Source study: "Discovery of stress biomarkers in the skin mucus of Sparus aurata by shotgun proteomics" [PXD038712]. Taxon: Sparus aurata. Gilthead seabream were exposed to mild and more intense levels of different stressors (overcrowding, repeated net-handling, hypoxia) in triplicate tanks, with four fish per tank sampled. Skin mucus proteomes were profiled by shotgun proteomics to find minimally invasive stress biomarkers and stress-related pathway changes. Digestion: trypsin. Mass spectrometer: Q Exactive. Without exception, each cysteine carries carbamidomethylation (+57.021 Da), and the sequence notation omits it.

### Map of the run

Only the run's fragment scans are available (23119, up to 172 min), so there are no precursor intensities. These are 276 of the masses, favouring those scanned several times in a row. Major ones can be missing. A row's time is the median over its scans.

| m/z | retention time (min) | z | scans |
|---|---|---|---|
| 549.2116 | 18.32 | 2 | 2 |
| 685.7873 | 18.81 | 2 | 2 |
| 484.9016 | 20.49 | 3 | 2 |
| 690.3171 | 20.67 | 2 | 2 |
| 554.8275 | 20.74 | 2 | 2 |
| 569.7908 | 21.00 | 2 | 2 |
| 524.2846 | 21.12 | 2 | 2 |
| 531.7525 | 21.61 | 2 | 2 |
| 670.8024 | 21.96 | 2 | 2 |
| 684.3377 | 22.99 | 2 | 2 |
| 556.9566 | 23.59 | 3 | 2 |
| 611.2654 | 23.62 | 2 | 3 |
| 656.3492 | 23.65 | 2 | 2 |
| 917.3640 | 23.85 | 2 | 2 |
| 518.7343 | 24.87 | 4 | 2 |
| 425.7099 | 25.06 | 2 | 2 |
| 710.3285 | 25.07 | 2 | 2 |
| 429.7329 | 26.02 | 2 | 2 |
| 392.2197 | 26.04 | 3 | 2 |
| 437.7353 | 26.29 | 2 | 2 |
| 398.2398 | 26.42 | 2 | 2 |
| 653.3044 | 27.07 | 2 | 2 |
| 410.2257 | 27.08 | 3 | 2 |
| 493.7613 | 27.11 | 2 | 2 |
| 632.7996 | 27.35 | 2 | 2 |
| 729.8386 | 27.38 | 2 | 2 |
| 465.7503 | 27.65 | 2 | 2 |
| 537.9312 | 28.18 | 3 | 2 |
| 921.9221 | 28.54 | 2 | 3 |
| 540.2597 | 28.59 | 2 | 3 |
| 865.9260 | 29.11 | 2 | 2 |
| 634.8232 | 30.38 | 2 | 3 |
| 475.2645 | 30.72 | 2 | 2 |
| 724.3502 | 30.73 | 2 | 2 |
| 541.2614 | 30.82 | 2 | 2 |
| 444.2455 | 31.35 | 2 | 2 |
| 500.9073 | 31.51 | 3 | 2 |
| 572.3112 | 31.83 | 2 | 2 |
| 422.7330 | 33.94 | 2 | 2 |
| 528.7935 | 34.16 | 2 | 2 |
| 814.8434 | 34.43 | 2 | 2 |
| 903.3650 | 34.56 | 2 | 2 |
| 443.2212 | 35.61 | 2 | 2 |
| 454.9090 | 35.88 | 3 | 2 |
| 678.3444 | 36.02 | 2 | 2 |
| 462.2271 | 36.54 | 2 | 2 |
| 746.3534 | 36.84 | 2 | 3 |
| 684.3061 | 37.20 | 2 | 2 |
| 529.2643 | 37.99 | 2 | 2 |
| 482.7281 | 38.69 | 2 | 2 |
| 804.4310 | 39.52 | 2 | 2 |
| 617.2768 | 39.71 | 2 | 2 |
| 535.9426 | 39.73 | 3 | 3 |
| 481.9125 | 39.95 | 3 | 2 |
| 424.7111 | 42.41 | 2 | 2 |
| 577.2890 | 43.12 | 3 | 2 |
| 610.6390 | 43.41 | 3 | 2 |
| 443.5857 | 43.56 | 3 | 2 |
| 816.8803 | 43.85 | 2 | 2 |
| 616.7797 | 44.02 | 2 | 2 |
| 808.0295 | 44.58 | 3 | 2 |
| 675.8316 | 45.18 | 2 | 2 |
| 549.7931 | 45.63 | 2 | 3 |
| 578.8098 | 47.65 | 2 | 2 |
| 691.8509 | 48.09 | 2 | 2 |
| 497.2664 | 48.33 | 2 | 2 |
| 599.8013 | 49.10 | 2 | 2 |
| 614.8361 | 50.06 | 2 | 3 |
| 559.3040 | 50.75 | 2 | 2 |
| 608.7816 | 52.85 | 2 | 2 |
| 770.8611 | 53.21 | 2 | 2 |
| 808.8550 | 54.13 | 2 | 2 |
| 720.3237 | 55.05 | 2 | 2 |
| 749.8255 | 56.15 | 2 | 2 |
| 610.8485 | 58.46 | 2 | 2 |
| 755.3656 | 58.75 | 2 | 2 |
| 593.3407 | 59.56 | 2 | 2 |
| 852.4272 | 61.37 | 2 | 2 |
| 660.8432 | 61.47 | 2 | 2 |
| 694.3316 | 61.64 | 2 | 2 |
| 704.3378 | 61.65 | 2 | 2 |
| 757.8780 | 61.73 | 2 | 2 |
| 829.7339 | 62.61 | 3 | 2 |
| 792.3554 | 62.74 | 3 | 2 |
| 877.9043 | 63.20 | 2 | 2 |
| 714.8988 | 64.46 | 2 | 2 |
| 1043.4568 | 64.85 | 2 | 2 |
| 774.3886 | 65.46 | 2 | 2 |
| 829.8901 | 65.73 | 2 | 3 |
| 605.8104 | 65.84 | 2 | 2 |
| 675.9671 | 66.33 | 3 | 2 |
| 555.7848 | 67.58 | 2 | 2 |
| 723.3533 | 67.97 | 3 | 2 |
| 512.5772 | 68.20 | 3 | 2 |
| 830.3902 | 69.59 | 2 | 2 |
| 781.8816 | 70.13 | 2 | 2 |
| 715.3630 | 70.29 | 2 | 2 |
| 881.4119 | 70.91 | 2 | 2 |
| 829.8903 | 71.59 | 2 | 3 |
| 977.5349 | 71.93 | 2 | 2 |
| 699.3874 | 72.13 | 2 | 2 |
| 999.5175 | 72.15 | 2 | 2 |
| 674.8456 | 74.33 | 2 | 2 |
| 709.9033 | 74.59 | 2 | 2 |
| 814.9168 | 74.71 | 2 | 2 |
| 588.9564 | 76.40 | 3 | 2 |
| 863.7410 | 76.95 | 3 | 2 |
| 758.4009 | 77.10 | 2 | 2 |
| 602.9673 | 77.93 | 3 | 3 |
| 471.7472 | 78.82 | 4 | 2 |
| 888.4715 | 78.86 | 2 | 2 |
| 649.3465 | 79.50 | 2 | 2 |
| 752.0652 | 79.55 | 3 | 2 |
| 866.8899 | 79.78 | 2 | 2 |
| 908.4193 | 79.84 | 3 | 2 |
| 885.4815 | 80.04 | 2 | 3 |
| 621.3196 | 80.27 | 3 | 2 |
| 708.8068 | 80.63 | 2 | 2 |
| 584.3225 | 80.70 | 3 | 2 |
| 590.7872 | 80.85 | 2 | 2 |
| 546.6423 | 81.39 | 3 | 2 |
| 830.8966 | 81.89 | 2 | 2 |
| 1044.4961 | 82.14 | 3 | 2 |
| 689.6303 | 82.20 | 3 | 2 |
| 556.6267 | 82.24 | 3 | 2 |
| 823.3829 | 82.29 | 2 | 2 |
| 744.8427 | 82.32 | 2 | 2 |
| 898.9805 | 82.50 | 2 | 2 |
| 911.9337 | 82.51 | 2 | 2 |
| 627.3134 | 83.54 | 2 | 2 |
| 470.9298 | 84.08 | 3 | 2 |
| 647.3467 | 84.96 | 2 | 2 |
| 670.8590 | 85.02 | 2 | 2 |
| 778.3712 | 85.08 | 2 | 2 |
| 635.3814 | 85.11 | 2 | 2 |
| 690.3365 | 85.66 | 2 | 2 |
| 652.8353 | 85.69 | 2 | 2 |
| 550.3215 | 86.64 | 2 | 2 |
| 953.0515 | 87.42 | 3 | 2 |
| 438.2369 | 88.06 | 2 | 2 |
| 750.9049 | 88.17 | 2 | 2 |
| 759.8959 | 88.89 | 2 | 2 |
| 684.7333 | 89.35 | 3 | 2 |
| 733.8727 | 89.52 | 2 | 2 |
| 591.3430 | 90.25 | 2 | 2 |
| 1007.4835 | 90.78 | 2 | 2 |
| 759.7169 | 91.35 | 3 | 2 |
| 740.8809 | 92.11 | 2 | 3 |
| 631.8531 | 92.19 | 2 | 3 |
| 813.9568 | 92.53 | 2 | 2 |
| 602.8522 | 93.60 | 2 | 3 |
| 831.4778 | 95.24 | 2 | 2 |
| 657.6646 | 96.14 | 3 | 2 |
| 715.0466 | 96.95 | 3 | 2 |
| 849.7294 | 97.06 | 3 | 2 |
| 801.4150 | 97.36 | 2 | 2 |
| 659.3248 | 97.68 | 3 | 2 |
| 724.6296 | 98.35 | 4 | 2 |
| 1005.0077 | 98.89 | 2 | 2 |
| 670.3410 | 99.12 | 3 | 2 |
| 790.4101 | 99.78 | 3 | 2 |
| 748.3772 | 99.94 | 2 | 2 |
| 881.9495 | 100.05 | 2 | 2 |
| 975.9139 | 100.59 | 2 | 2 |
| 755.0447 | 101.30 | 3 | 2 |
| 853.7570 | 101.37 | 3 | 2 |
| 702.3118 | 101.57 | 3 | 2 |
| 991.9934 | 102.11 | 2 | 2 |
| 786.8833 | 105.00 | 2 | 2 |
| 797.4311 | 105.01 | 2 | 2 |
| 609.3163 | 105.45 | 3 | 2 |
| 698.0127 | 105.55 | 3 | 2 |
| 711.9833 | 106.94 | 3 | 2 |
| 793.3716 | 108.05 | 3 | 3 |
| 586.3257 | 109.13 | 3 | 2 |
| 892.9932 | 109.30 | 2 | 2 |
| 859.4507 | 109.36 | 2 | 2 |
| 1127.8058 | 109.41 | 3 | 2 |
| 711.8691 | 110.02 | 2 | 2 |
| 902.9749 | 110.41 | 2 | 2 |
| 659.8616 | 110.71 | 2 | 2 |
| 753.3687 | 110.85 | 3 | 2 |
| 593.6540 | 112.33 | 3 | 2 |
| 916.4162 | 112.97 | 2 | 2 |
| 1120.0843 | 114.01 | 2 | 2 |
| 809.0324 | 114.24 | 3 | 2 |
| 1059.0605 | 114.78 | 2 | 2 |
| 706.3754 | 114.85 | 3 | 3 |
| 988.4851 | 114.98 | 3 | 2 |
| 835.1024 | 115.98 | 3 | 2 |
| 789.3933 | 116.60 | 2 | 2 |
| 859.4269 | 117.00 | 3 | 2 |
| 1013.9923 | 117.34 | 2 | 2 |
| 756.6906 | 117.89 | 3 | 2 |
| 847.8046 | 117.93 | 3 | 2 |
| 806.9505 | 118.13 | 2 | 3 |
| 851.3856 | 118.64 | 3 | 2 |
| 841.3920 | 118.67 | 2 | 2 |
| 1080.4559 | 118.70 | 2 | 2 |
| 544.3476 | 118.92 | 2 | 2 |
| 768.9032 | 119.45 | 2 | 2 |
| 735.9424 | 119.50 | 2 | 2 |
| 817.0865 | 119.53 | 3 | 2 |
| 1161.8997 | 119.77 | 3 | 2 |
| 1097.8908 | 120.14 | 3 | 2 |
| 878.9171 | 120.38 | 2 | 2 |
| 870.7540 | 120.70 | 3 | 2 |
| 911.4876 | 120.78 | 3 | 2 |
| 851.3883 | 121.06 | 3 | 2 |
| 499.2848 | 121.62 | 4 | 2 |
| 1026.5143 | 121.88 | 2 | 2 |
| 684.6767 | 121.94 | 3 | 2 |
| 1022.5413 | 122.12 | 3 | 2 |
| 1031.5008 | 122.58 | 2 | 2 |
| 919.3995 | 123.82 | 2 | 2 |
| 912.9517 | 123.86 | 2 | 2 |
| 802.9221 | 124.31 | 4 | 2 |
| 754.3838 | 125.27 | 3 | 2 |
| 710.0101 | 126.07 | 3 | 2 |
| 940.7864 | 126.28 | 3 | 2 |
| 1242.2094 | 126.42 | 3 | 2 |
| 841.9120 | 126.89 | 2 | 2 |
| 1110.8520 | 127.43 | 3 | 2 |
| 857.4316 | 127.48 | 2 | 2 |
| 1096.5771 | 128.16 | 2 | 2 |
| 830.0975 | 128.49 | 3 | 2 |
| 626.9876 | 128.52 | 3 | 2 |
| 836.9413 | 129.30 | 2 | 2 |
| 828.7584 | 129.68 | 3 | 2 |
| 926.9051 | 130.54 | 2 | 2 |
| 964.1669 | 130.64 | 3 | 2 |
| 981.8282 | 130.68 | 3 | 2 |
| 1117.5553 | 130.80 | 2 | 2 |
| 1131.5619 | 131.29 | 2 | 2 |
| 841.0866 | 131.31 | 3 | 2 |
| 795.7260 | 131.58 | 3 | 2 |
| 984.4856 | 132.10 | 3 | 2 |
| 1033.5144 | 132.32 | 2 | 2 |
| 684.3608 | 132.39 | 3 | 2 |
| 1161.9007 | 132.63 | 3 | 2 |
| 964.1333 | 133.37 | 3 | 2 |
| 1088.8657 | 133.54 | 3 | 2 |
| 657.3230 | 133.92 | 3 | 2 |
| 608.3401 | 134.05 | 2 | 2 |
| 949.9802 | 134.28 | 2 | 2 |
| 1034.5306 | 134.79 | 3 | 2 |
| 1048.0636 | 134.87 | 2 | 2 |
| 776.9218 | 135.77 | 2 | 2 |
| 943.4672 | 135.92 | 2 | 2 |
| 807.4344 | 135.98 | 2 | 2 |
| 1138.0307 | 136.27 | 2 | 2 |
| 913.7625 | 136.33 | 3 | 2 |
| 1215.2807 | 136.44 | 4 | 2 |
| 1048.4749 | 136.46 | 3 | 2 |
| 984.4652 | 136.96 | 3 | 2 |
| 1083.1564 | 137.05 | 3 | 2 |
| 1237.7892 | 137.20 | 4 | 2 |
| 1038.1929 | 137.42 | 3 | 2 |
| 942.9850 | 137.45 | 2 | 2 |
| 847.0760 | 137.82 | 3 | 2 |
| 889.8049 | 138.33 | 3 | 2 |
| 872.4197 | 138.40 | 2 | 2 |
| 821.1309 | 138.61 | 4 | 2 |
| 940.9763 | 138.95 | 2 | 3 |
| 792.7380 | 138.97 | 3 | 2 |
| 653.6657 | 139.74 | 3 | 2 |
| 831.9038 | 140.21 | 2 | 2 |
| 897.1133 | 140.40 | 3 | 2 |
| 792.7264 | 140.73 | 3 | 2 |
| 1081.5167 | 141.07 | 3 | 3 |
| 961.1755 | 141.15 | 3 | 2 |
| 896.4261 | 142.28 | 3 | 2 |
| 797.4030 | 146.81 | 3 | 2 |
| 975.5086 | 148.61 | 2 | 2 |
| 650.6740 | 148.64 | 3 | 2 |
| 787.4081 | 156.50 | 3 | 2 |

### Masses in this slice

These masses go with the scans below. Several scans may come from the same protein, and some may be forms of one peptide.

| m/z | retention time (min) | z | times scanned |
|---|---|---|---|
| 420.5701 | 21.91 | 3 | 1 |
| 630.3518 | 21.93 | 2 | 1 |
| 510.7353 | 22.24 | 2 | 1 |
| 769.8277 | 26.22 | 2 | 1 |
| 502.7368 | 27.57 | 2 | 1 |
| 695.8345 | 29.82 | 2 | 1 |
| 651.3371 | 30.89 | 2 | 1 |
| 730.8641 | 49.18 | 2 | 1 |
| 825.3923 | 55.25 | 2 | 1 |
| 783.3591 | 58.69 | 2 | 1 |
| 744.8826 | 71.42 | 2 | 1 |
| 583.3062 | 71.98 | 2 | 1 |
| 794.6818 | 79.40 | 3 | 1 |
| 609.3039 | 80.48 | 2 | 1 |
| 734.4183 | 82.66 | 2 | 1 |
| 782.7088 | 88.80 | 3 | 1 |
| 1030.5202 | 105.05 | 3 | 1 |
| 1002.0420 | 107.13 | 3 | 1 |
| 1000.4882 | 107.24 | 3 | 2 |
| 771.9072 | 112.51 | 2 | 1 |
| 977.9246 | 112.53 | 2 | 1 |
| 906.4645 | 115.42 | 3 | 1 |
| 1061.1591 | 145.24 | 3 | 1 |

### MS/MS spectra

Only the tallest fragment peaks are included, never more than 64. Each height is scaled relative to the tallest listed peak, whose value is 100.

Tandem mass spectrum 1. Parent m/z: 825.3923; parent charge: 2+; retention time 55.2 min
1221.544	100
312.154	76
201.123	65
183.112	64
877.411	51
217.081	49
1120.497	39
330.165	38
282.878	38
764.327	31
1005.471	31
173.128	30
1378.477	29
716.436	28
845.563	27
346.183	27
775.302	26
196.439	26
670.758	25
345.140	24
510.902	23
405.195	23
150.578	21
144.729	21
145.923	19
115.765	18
Leading candidate: LSEVTDQLTEEEEK (high)
Protein: Myosin-10-like (myh14, A0A671X426)
Fragment matches: 173.128 is a2, 183.112 is b2-H2O, 201.123 is b2, 217.081 is int SE, 312.154 is b3-H2O, 330.165 is b3, 345.140 is int TDQ, 405.195 is y3, 764.327 is y6, 877.411 is y7, 1005.471 is y8, 1120.497 is y9, 1221.544 is y10

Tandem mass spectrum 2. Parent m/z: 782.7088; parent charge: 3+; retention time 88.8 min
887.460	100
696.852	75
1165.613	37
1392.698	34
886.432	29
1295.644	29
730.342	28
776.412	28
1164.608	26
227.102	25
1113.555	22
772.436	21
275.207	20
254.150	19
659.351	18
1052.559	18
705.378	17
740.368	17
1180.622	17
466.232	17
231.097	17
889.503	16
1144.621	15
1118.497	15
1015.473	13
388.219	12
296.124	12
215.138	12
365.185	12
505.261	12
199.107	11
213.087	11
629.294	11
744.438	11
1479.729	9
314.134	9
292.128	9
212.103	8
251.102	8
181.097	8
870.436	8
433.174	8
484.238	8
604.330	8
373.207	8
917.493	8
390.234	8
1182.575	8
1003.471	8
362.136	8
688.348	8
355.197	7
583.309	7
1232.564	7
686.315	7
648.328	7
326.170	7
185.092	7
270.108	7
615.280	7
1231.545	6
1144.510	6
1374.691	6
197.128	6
Leading candidate: GTITEMAYSPN[+0.9840]GAYLATVDDKK (high)
Protein: WD repeat domain 1 (WDR1, A0A671UFW9)
Fragment matches: 254.150 is b3-H2O, 270.108 is int PN[+0.9840]G, 275.207 is y2, 292.128 is int GAY, 355.197 is b4-H2O, 362.136 is int TEM, 373.207 is b4, 390.234 is y3, 433.174 is int TEMA, 484.238 is b5-H2O, 505.261 is y4, 604.330 is y5, 615.280 is b6-H2O, 648.328 is y12++, 686.315 is b7-H2O, 688.348 is y6-NH3, 696.852 is y13++, 705.378 is y6, 740.368 is y14++, 776.412 is y7, 889.503 is y8, 1052.559 is y9, 1180.622 is y11, 1295.644 is y12, 1374.691 is y13-H2O, 1392.698 is y13, 1479.729 is y14

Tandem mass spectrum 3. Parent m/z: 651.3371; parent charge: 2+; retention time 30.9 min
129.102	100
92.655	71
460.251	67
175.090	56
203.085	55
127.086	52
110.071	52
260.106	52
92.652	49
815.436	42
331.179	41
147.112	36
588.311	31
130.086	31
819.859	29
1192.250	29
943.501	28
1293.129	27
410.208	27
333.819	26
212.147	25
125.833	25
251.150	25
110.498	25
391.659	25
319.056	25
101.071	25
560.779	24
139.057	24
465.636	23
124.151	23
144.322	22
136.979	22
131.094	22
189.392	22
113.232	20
Leading candidate: AMGVQNLQAQNK (high)
Protein: IQ motif containing GTPase activating protein 1 (IQGAP1, A0A671W1W4)
Fragment matches: 101.071 is immonium Q, 129.102 is y1-H2O, 130.086 is y1-NH3, 147.112 is y1, 175.090 is a2, 203.085 is b2, 260.106 is b3, 460.251 is y4, 588.311 is y5, 815.436 is y7, 943.501 is y8

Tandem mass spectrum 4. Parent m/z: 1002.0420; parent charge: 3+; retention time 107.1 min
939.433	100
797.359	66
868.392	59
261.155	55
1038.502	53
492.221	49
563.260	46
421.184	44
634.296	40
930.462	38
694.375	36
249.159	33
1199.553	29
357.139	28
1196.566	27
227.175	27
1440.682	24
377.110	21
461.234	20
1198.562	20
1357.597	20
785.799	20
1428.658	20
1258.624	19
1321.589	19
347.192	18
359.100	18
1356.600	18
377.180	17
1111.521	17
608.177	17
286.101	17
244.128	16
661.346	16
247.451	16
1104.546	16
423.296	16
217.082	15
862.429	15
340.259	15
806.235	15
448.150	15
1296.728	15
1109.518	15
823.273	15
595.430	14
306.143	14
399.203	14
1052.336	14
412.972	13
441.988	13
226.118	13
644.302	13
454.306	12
Leading candidate: DTCACNTGGDCECFCSAVAAYAAACNK (high)
Protein: VWFD domain-containing protein (A0A671WTC0)
Fragment matches: 217.082 is b2, 244.128 is y2-NH3, 261.155 is y2, 306.143 is int AAY, 359.100 is b3-H2O, 377.110 is b3, 377.180 is int AAYA, 421.184 is y3, 448.150 is b4, 492.221 is y4, 563.260 is y5, 608.177 is b5, 634.296 is y6, 797.359 is y7, 806.235 is b7-NH3, 823.273 is b7, 868.392 is y8, 939.433 is y9, 1038.502 is y10, 1052.336 is b10, 1196.566 is y12, 1356.600 is y13, 1357.597 is y13 isotope
Apparently also in the isolation window: IILTVTDSNDNAPAFTQSSYEATVAENK [z=3] - 227.175 is b2, 340.259 is b3, 461.234 is y4, 661.346 is y6, 1111.521 is y10, 1198.562 is y11

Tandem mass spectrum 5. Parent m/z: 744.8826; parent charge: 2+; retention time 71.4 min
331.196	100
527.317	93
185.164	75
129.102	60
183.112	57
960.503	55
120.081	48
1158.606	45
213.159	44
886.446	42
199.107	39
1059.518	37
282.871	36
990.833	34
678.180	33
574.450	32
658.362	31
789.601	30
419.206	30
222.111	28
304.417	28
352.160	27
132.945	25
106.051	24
Leading candidate: LVNEFNNMPVPSK (fairly high)
Protein: Ubiquitin carboxyl-terminal hydrolase (USP10, A0A671XR58)
Fragment matches: 120.081 is immonium F, 129.102 is y1-H2O, 185.164 is a2, 213.159 is b2, 331.196 is y3, 527.317 is y5, 658.362 is y6, 886.446 is y8

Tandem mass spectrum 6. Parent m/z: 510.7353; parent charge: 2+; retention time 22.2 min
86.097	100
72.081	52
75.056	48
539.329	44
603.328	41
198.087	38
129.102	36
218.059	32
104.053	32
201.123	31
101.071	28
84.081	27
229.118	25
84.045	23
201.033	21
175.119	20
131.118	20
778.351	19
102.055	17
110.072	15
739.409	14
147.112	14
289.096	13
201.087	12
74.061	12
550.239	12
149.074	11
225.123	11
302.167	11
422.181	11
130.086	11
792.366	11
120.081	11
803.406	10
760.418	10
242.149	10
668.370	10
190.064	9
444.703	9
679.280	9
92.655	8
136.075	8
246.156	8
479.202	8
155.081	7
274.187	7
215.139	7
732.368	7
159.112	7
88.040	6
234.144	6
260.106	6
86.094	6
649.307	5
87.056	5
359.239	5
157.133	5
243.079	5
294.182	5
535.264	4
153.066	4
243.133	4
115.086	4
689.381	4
Leading candidate: GCAEPM[+15.9949]IAR (high)
Protein: Inosine-uridine preferring nucleoside hydrolase-like (LOC115576895, A0A671UFI0)
Fragment matches: 84.045 is immonium E-H2O, 86.097 is immonium L/I, 102.055 is immonium E, 104.053 is immonium M, 175.119 is y1, 190.064 is a2, 218.059 is b2, 246.156 is y2, 289.096 is b3, 302.167 is y5++, 359.239 is y3, 539.329 is y5-CH4SO, 603.328 is y5, 668.370 is y6-CH4SO, 732.368 is y6, 739.409 is y7-CH4SO, 803.406 is y7
Apparently also in the isolation window: LQENICSR [z=2] - 242.149 is b2, 422.181 is y3, 535.264 is y4, 649.307 is y5, 778.351 is y6

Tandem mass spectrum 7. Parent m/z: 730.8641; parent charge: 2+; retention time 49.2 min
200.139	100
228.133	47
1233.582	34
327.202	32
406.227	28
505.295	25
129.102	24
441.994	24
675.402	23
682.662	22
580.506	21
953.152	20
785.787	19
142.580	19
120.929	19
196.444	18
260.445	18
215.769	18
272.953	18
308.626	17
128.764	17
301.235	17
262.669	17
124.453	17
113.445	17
Leading candidate: NLVNDDDAVVASTK (fairly high)
Protein: Ubiquitin-protein ligase E3A (UBE3A, A0A671UCN4)
Fragment matches: 129.102 is y1-H2O, 200.139 is a2, 228.133 is b2, 327.202 is b3, 406.227 is y4, 505.295 is y5, 675.402 is y7, 1233.582 is y12

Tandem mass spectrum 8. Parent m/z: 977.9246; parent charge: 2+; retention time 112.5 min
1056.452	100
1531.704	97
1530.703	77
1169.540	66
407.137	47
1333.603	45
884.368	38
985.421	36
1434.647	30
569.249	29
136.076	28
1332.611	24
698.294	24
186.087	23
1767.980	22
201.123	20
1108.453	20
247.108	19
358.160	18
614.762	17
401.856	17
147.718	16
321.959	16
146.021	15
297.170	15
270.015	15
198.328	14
Leading candidate: YTCPTYIATWEFSCR (high)
Protein: Inosine-uridine preferring nucleoside hydrolase-like (LOC115576895, A0A671UFI0)
Fragment matches: 136.076 is immonium Y, 247.108 is b2-H2O, 407.137 is b3-H2O, 569.249 is y4, 698.294 is y5, 884.368 is y6, 985.421 is y7, 1056.452 is y8, 1169.540 is y9, 1332.611 is y10, 1530.703 is y12, 1531.704 is y12 isotope

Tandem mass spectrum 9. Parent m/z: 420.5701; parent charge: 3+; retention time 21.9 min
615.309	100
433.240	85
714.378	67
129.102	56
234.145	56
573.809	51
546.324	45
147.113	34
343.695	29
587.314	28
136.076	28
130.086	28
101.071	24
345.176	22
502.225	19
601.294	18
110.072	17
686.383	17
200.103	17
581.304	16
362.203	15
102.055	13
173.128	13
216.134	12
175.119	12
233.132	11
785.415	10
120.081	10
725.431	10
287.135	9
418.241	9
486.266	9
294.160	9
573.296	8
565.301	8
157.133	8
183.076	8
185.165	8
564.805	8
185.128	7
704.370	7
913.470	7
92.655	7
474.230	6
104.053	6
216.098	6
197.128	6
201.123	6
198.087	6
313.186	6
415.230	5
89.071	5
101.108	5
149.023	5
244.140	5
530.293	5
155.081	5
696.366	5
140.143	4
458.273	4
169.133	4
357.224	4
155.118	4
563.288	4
Leading candidate: LSREEVIAQSK (high)
Protein: Myosin-10-like (myh14, A0A671X426)
Fragment matches: 101.071 is immonium Q, 101.108 is immonium K, 102.055 is immonium E, 129.102 is y1-H2O, 130.086 is y1-NH3, 147.113 is y1, 157.133 is int IA-CO, 173.128 is a2, 185.128 is int IA, 198.087 is int QS-H2O, 200.103 is int AQ, 201.123 is b2, 216.098 is int QS, 216.134 is y2-H2O, 234.145 is y2, 244.140 is int SR, 287.135 is int AQS, 313.186 is int IAQ, 345.176 is y3-NH3, 357.224 is b3, 362.203 is y3, 415.230 is y4-H2O, 433.240 is y4, 458.273 is a4, 486.266 is b4, 502.225 is int SREE, 530.293 is y9++, 546.324 is y5, 564.805 is y10-H2O++, 565.301 is y10-NH3++, 573.809 is y10++, 587.314 is a5, 615.309 is b5, 686.383 is a6, 696.366 is b6-H2O, 714.378 is b6

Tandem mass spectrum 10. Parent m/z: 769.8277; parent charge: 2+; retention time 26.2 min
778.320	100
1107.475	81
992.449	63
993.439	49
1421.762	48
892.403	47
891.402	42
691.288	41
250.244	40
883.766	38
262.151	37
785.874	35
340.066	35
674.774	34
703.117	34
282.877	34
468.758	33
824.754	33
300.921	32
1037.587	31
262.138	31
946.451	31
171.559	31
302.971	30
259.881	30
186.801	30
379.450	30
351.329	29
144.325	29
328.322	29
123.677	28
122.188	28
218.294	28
Leading candidate: SSQEDTLSEEEER (fairly high)
Protein: Synembryn (RIC8B, A0A671XRK8)
Fragment matches: 691.288 is y5, 778.320 is y6, 891.402 is y7, 892.403 is y7 isotope, 992.449 is y8, 1107.475 is y9

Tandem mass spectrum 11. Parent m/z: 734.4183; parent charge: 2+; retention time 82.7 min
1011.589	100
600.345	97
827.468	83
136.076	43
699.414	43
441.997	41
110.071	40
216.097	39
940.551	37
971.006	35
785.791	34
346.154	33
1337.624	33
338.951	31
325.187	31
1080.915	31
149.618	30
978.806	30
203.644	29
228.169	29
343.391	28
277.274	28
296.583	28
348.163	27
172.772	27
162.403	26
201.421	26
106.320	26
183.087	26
Leading candidate: NTLQALQVPSAGLR (fairly high)
Protein: IQ motif containing GTPase activating protein 2 (IQGAP2, A0A671TM12)
Fragment matches: 216.097 is b2, 325.187 is int QVP, 600.345 is y6, 699.414 is y7, 827.468 is y8, 940.551 is y9, 1011.589 is y10

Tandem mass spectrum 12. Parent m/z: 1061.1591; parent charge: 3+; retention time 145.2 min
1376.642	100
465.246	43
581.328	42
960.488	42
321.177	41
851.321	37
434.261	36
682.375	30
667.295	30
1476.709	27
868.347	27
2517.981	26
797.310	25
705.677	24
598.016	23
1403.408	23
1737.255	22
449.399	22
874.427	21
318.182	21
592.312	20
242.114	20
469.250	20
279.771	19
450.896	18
Leading candidate: FGNSEFDAPGPNVATTTVSDDVFMTFISSK (fairly high)
Protein: Eukaryotic translation initiation factor 3 subunit G (EIF3G, A0A671WZM3)
Fragment matches: 321.177 is y3, 434.261 is y4, 465.246 is int PGPNV, 581.328 is y5, 682.375 is y6, 797.310 is b7, 851.321 is b8-NH3, 868.347 is b8, 960.488 is y8, 1376.642 is y12

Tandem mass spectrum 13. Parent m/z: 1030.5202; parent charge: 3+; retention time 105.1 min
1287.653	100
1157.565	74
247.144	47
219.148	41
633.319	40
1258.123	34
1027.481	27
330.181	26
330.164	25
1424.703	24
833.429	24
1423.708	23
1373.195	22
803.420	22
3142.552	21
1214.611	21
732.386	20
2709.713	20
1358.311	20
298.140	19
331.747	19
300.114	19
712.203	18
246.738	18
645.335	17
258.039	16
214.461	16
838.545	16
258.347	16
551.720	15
Leading candidate: VFTLDSLGYEAEVGAIHPGGTTAAVGGKDEK (fairly high)
Protein: WD repeat domain 1 (WDR1, A0A671UFW9)
Fragment matches: 219.148 is a2, 247.144 is b2, 330.164 is int TLD, 330.181 is b3-H2O, 633.319 is y6, 732.386 is y7, 803.420 is y8, 1157.565 is y24++, 1287.653 is y14, 1424.703 is b13

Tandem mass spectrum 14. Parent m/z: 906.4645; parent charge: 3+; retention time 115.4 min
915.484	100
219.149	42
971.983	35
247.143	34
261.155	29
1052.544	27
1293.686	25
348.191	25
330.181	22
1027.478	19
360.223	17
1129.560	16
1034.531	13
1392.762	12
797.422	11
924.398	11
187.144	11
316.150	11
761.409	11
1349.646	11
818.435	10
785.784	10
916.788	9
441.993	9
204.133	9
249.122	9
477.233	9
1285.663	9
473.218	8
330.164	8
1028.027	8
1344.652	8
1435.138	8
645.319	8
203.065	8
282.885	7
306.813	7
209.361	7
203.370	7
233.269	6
Relative to scan 13, the neutral mass is about 372.17 Da lighter. Recurring here: scan 13's b2. Shifted by that mass: that scan's y6 to 261.155 (y3 here), y7 to 360.223 (y4 here), y14 to 915.484 (y11 here).
Leading candidate: VFTLDSLGYEAEVGAIHPGGTTAAVGGK (fairly high)
Protein: WD repeat domain 1 (WDR1, A0A671UFW9)
Fragment matches: 203.065 is int DS, 204.133 is y2, 219.149 is a2, 247.143 is b2, 249.122 is int FT, 261.155 is y3, 316.150 is int LDS, 330.164 is int TLD, 330.181 is b3-H2O, 348.191 is b3, 360.223 is y4, 477.233 is int FTLD, 645.319 is b6-H2O, 761.409 is y9, 818.435 is y10, 915.484 is y11, 1028.027 is y22++, 1034.531 is y12-H2O, 1052.544 is y12, 1293.686 is y15, 1392.762 is y16

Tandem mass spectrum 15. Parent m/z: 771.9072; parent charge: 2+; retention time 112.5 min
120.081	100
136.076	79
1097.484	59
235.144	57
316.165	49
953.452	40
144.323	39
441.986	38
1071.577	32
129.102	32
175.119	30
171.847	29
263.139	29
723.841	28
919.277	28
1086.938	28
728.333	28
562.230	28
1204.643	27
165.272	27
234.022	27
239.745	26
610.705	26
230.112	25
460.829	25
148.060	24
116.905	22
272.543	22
Leading candidate: none found

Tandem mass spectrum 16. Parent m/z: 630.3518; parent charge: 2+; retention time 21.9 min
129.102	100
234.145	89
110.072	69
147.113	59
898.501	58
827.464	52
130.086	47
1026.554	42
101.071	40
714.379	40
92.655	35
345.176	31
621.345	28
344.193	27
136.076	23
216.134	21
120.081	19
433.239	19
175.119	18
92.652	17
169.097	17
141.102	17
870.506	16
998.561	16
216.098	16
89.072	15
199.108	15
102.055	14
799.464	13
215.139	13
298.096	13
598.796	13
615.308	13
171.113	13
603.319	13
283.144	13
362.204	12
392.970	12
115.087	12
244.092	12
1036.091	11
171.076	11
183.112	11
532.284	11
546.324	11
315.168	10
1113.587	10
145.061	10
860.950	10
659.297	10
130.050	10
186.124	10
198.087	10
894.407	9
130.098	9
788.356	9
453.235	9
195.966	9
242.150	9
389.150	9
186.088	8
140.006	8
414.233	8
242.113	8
The same neutral mass as scan 9, in a different charge state and at about the same time. The peaks in common include that scan's b5, b6, y1, y2, y3, y4 and y5.
Leading candidate: LSREEVIAQSK (high)
Protein: Myosin-10-like (myh14, A0A671X426)
Fragment matches: 101.071 is immonium Q, 102.055 is immonium E, 129.102 is y1-H2O, 130.086 is y1-NH3, 147.113 is y1, 183.112 is b2-H2O, 198.087 is int QS-H2O, 216.098 is int QS, 216.134 is y2-H2O, 234.145 is y2, 344.193 is y3-H2O, 345.176 is y3-NH3, 362.204 is y3, 414.233 is b7++, 433.239 is y4, 546.324 is y5, 615.308 is b5, 621.345 is p-H2O++, 714.379 is b6, 799.464 is a7, 827.464 is b7, 870.506 is a8, 898.501 is b8, 998.561 is a9, 1026.554 is b9, 1113.587 is b10

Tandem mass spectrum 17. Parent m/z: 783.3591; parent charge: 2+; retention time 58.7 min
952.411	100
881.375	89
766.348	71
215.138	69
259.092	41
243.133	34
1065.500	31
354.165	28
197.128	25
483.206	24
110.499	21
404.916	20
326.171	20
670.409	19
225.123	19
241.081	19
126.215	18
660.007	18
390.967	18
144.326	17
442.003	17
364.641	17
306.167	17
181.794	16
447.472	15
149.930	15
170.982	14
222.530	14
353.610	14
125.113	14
Leading candidate: ELEELADSGQSMTR (fairly high)
Protein: Myosin-10-like (myh14, A0A671X426)
Fragment matches: 215.138 is a2, 225.123 is b2-H2O, 241.081 is int EE-H2O, 243.133 is b2, 259.092 is int EE, 354.165 is b3-H2O, 483.206 is b4-H2O, 766.348 is y7, 881.375 is y8, 952.411 is y9, 1065.500 is y10

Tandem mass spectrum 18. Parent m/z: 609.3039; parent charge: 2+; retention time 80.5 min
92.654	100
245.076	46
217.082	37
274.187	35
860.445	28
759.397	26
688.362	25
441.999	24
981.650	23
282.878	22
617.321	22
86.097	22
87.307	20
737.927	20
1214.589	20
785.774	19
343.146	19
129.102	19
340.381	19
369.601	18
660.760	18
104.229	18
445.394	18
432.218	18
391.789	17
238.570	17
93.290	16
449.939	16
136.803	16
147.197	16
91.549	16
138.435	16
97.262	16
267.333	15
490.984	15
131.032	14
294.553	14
Leading candidate: DELTAAVEDVR (high)
Protein: Catenin alpha-1 (ctnna1, A0A671TZE5)
Fragment matches: 86.097 is immonium L/I, 217.082 is a2, 245.076 is b2, 274.187 is y2, 617.321 is y5, 688.362 is y6, 759.397 is y7, 860.445 is y8

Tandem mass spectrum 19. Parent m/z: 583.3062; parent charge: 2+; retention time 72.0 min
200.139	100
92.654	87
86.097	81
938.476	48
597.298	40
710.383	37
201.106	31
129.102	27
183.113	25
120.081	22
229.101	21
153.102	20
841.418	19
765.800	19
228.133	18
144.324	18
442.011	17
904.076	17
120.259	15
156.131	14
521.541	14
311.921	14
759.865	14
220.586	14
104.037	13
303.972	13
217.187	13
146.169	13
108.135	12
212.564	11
Leading candidate: NIPMLYTASR (fairly high)
Protein: Catenin alpha-1 (ctnna1, A0A671TZE5)
Fragment matches: 86.097 is immonium L/I, 200.139 is a2, 201.106 is int PM-CO, 228.133 is b2, 229.101 is int PM, 597.298 is y5, 710.383 is y6, 841.418 is y7, 938.476 is y8

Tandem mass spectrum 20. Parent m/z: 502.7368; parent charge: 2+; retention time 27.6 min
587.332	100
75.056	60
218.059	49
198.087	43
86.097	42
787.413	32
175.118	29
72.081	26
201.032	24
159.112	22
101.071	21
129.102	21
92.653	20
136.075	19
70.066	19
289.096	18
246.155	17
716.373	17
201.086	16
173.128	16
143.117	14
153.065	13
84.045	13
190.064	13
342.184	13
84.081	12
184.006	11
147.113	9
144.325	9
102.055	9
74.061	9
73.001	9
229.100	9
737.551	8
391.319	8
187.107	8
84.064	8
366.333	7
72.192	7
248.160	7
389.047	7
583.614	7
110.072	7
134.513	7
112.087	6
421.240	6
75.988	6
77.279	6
Relative to scan 6, the neutral mass is about 16.00 Da lighter. Shared peaks include scan 6's b2, b3, y1 and y2. Shifted by that mass: that scan's y5 to 587.332, y6 to 716.373, y7 to 787.413.
Leading candidate: GCAEPMIAR (high)
Protein: Inosine-uridine preferring nucleoside hydrolase-like (LOC115576895, A0A671UFI0)
Fragment matches: 70.066 is immonium P, 84.045 is immonium E-H2O, 86.097 is immonium L/I, 102.055 is immonium E, 112.087 is immonium R-NH3, 175.118 is y1, 190.064 is a2, 218.059 is b2, 246.155 is y2, 289.096 is b3, 342.184 is int PMI, 587.332 is y5, 716.373 is y6, 787.413 is y7

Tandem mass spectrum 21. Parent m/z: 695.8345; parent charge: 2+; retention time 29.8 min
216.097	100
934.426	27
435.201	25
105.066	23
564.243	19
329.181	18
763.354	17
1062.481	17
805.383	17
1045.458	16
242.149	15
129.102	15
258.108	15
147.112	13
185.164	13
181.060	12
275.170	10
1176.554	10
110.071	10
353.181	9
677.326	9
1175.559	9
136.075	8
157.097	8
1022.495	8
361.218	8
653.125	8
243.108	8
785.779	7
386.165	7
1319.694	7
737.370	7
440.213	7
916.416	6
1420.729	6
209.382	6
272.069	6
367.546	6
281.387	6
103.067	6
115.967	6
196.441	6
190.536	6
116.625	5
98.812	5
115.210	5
Leading candidate: SQIQEQIECQK (high)
Protein: Rapunzel 5 (rpz5, A0A671W2N1)
Fragment matches: 129.102 is y1-H2O, 147.112 is y1, 216.097 is b2, 242.149 is int QI, 258.108 is int QE, 275.170 is y2, 329.181 is b3, 386.165 is int QEQ, 435.201 is y3, 440.213 is b4-NH3, 564.243 is y4, 677.326 is y5, 805.383 is y6, 916.416 is y7-H2O, 934.426 is y7, 1045.458 is y8-NH3, 1062.481 is y8, 1175.559 is y9, 1176.554 is y9 isotope

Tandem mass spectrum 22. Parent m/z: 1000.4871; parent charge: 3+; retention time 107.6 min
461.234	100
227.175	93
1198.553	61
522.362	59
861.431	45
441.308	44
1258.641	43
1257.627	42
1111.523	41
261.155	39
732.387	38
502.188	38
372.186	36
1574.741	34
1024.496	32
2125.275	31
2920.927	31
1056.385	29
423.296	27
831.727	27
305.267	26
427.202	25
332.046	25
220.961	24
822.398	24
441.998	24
Leading candidate: IILTVTDSNDNAPAFTQSSYEATVAENK (fairly high)
Protein: Cadherin-1 (CDH1, A0A0E3DBY0)
Fragment matches: 227.175 is b2, 261.155 is y2, 372.186 is y3-H2O, 423.296 is b4-H2O, 441.308 is b4, 461.234 is y4, 522.362 is b5-H2O, 732.387 is y7, 861.431 is y8, 1024.496 is y9, 1111.523 is y10, 1198.553 is y11, 1257.627 is b12, 1258.641 is b12 isotope, 1574.741 is y14

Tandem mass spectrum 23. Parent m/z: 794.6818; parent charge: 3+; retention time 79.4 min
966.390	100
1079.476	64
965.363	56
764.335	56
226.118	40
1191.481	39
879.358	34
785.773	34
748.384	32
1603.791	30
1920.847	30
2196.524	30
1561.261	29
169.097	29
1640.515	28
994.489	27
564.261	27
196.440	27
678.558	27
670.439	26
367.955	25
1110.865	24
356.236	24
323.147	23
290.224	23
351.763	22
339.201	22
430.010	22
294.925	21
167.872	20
Leading candidate: QCISGCVCPAGLLSDGNGGCTAK (low)
Protein: VWFD domain-containing protein (A0A671WTC0), if the peptide is right
Fragment matches: 226.118 is int PAG, 339.201 is int PAGL, 764.335 is y8, 879.358 is y9, 965.363 is b8, 966.390 is y10, 1079.476 is y11

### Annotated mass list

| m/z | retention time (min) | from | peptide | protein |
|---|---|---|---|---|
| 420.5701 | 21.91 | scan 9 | LSREEVIAQSK | myh14 |
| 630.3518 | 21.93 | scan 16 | LSREEVIAQSK | myh14 |
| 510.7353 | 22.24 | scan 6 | GCAEPM[+15.9949]IAR | Inosine-uridine preferring nucleoside hydrolase-like (A0A671UFI0) |
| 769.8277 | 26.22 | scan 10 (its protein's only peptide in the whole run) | SSQEDTLSEEEER | RIC8B (rests on one peptide) |
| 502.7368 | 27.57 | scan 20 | GCAEPMIAR | Inosine-uridine preferring nucleoside hydrolase-like (A0A671UFI0) |
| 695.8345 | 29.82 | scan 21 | SQIQEQIECQK | rpz5 |
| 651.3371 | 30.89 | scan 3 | AMGVQNLQAQNK | IQGAP1 |
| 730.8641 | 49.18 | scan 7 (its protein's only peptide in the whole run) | NLVNDDDAVVASTK | UBE3A (rests on one peptide) |
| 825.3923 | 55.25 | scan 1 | LSEVTDQLTEEEEK | myh14 |
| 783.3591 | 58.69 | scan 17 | ELEELADSGQSMTR | myh14 |
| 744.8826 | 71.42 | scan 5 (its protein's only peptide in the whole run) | LVNEFNNMPVPSK | USP10 (rests on one peptide) |
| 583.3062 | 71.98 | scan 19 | NIPMLYTASR | ctnna1 |
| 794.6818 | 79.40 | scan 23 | QCISGCVCPAGLLSDGNGGCTAK (uncertain) | VWFD domain-containing protein (A0A671WTC0), if the peptide is right |
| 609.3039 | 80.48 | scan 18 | DELTAAVEDVR | ctnna1 |
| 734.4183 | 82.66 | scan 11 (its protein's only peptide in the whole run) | NTLQALQVPSAGLR | IQGAP2 (rests on one peptide) |
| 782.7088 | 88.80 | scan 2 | GTITEMAYSPN[+0.9840]GAYLATVDDKK | WDR1 |
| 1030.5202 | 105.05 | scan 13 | VFTLDSLGYEAEVGAIHPGGTTAAVGGKDEK | WDR1 |
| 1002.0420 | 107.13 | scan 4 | DTCACNTGGDCECFCSAVAAYAAACNK | VWFD domain-containing protein (A0A671WTC0) |
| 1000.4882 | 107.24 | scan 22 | IILTVTDSNDNAPAFTQSSYEATVAENK | CDH1 |
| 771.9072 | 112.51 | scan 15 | unknown | - |
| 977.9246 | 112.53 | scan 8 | YTCPTYIATWEFSCR | Inosine-uridine preferring nucleoside hydrolase-like (A0A671UFI0) |
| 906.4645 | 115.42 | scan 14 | VFTLDSLGYEAEVGAIHPGGTTAAVGGK | WDR1 |
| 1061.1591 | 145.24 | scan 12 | FGNSEFDAPGPNVATTTVSDDVFMTFISSK | EIF3G |

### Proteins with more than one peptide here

- Scans 1, 9, 16 and 17: 3 peptides of Myosin-10-like (myh14, A0A671X426). These scans cover residues 1052-1065, 1710-1720 and 1950-1963 of its 2039 residues.
- Scans 2, 13 and 14: 3 peptides of WD repeat domain 1 (WDR1, A0A671UFW9). These scans cover residues 438-468 and 490-511 of its 602 residues.
- Scans 6, 8 and 20: 2 peptides of Inosine-uridine preferring nucleoside hydrolase-like (LOC115576895, A0A671UFI0). These scans cover residues 224-232 and 341-355 of its 472 residues.
- Scans 18 and 19: 2 peptides of Catenin alpha-1 (ctnna1, A0A671TZE5). These scans cover residues 156-166 and 285-294 of its 975 residues.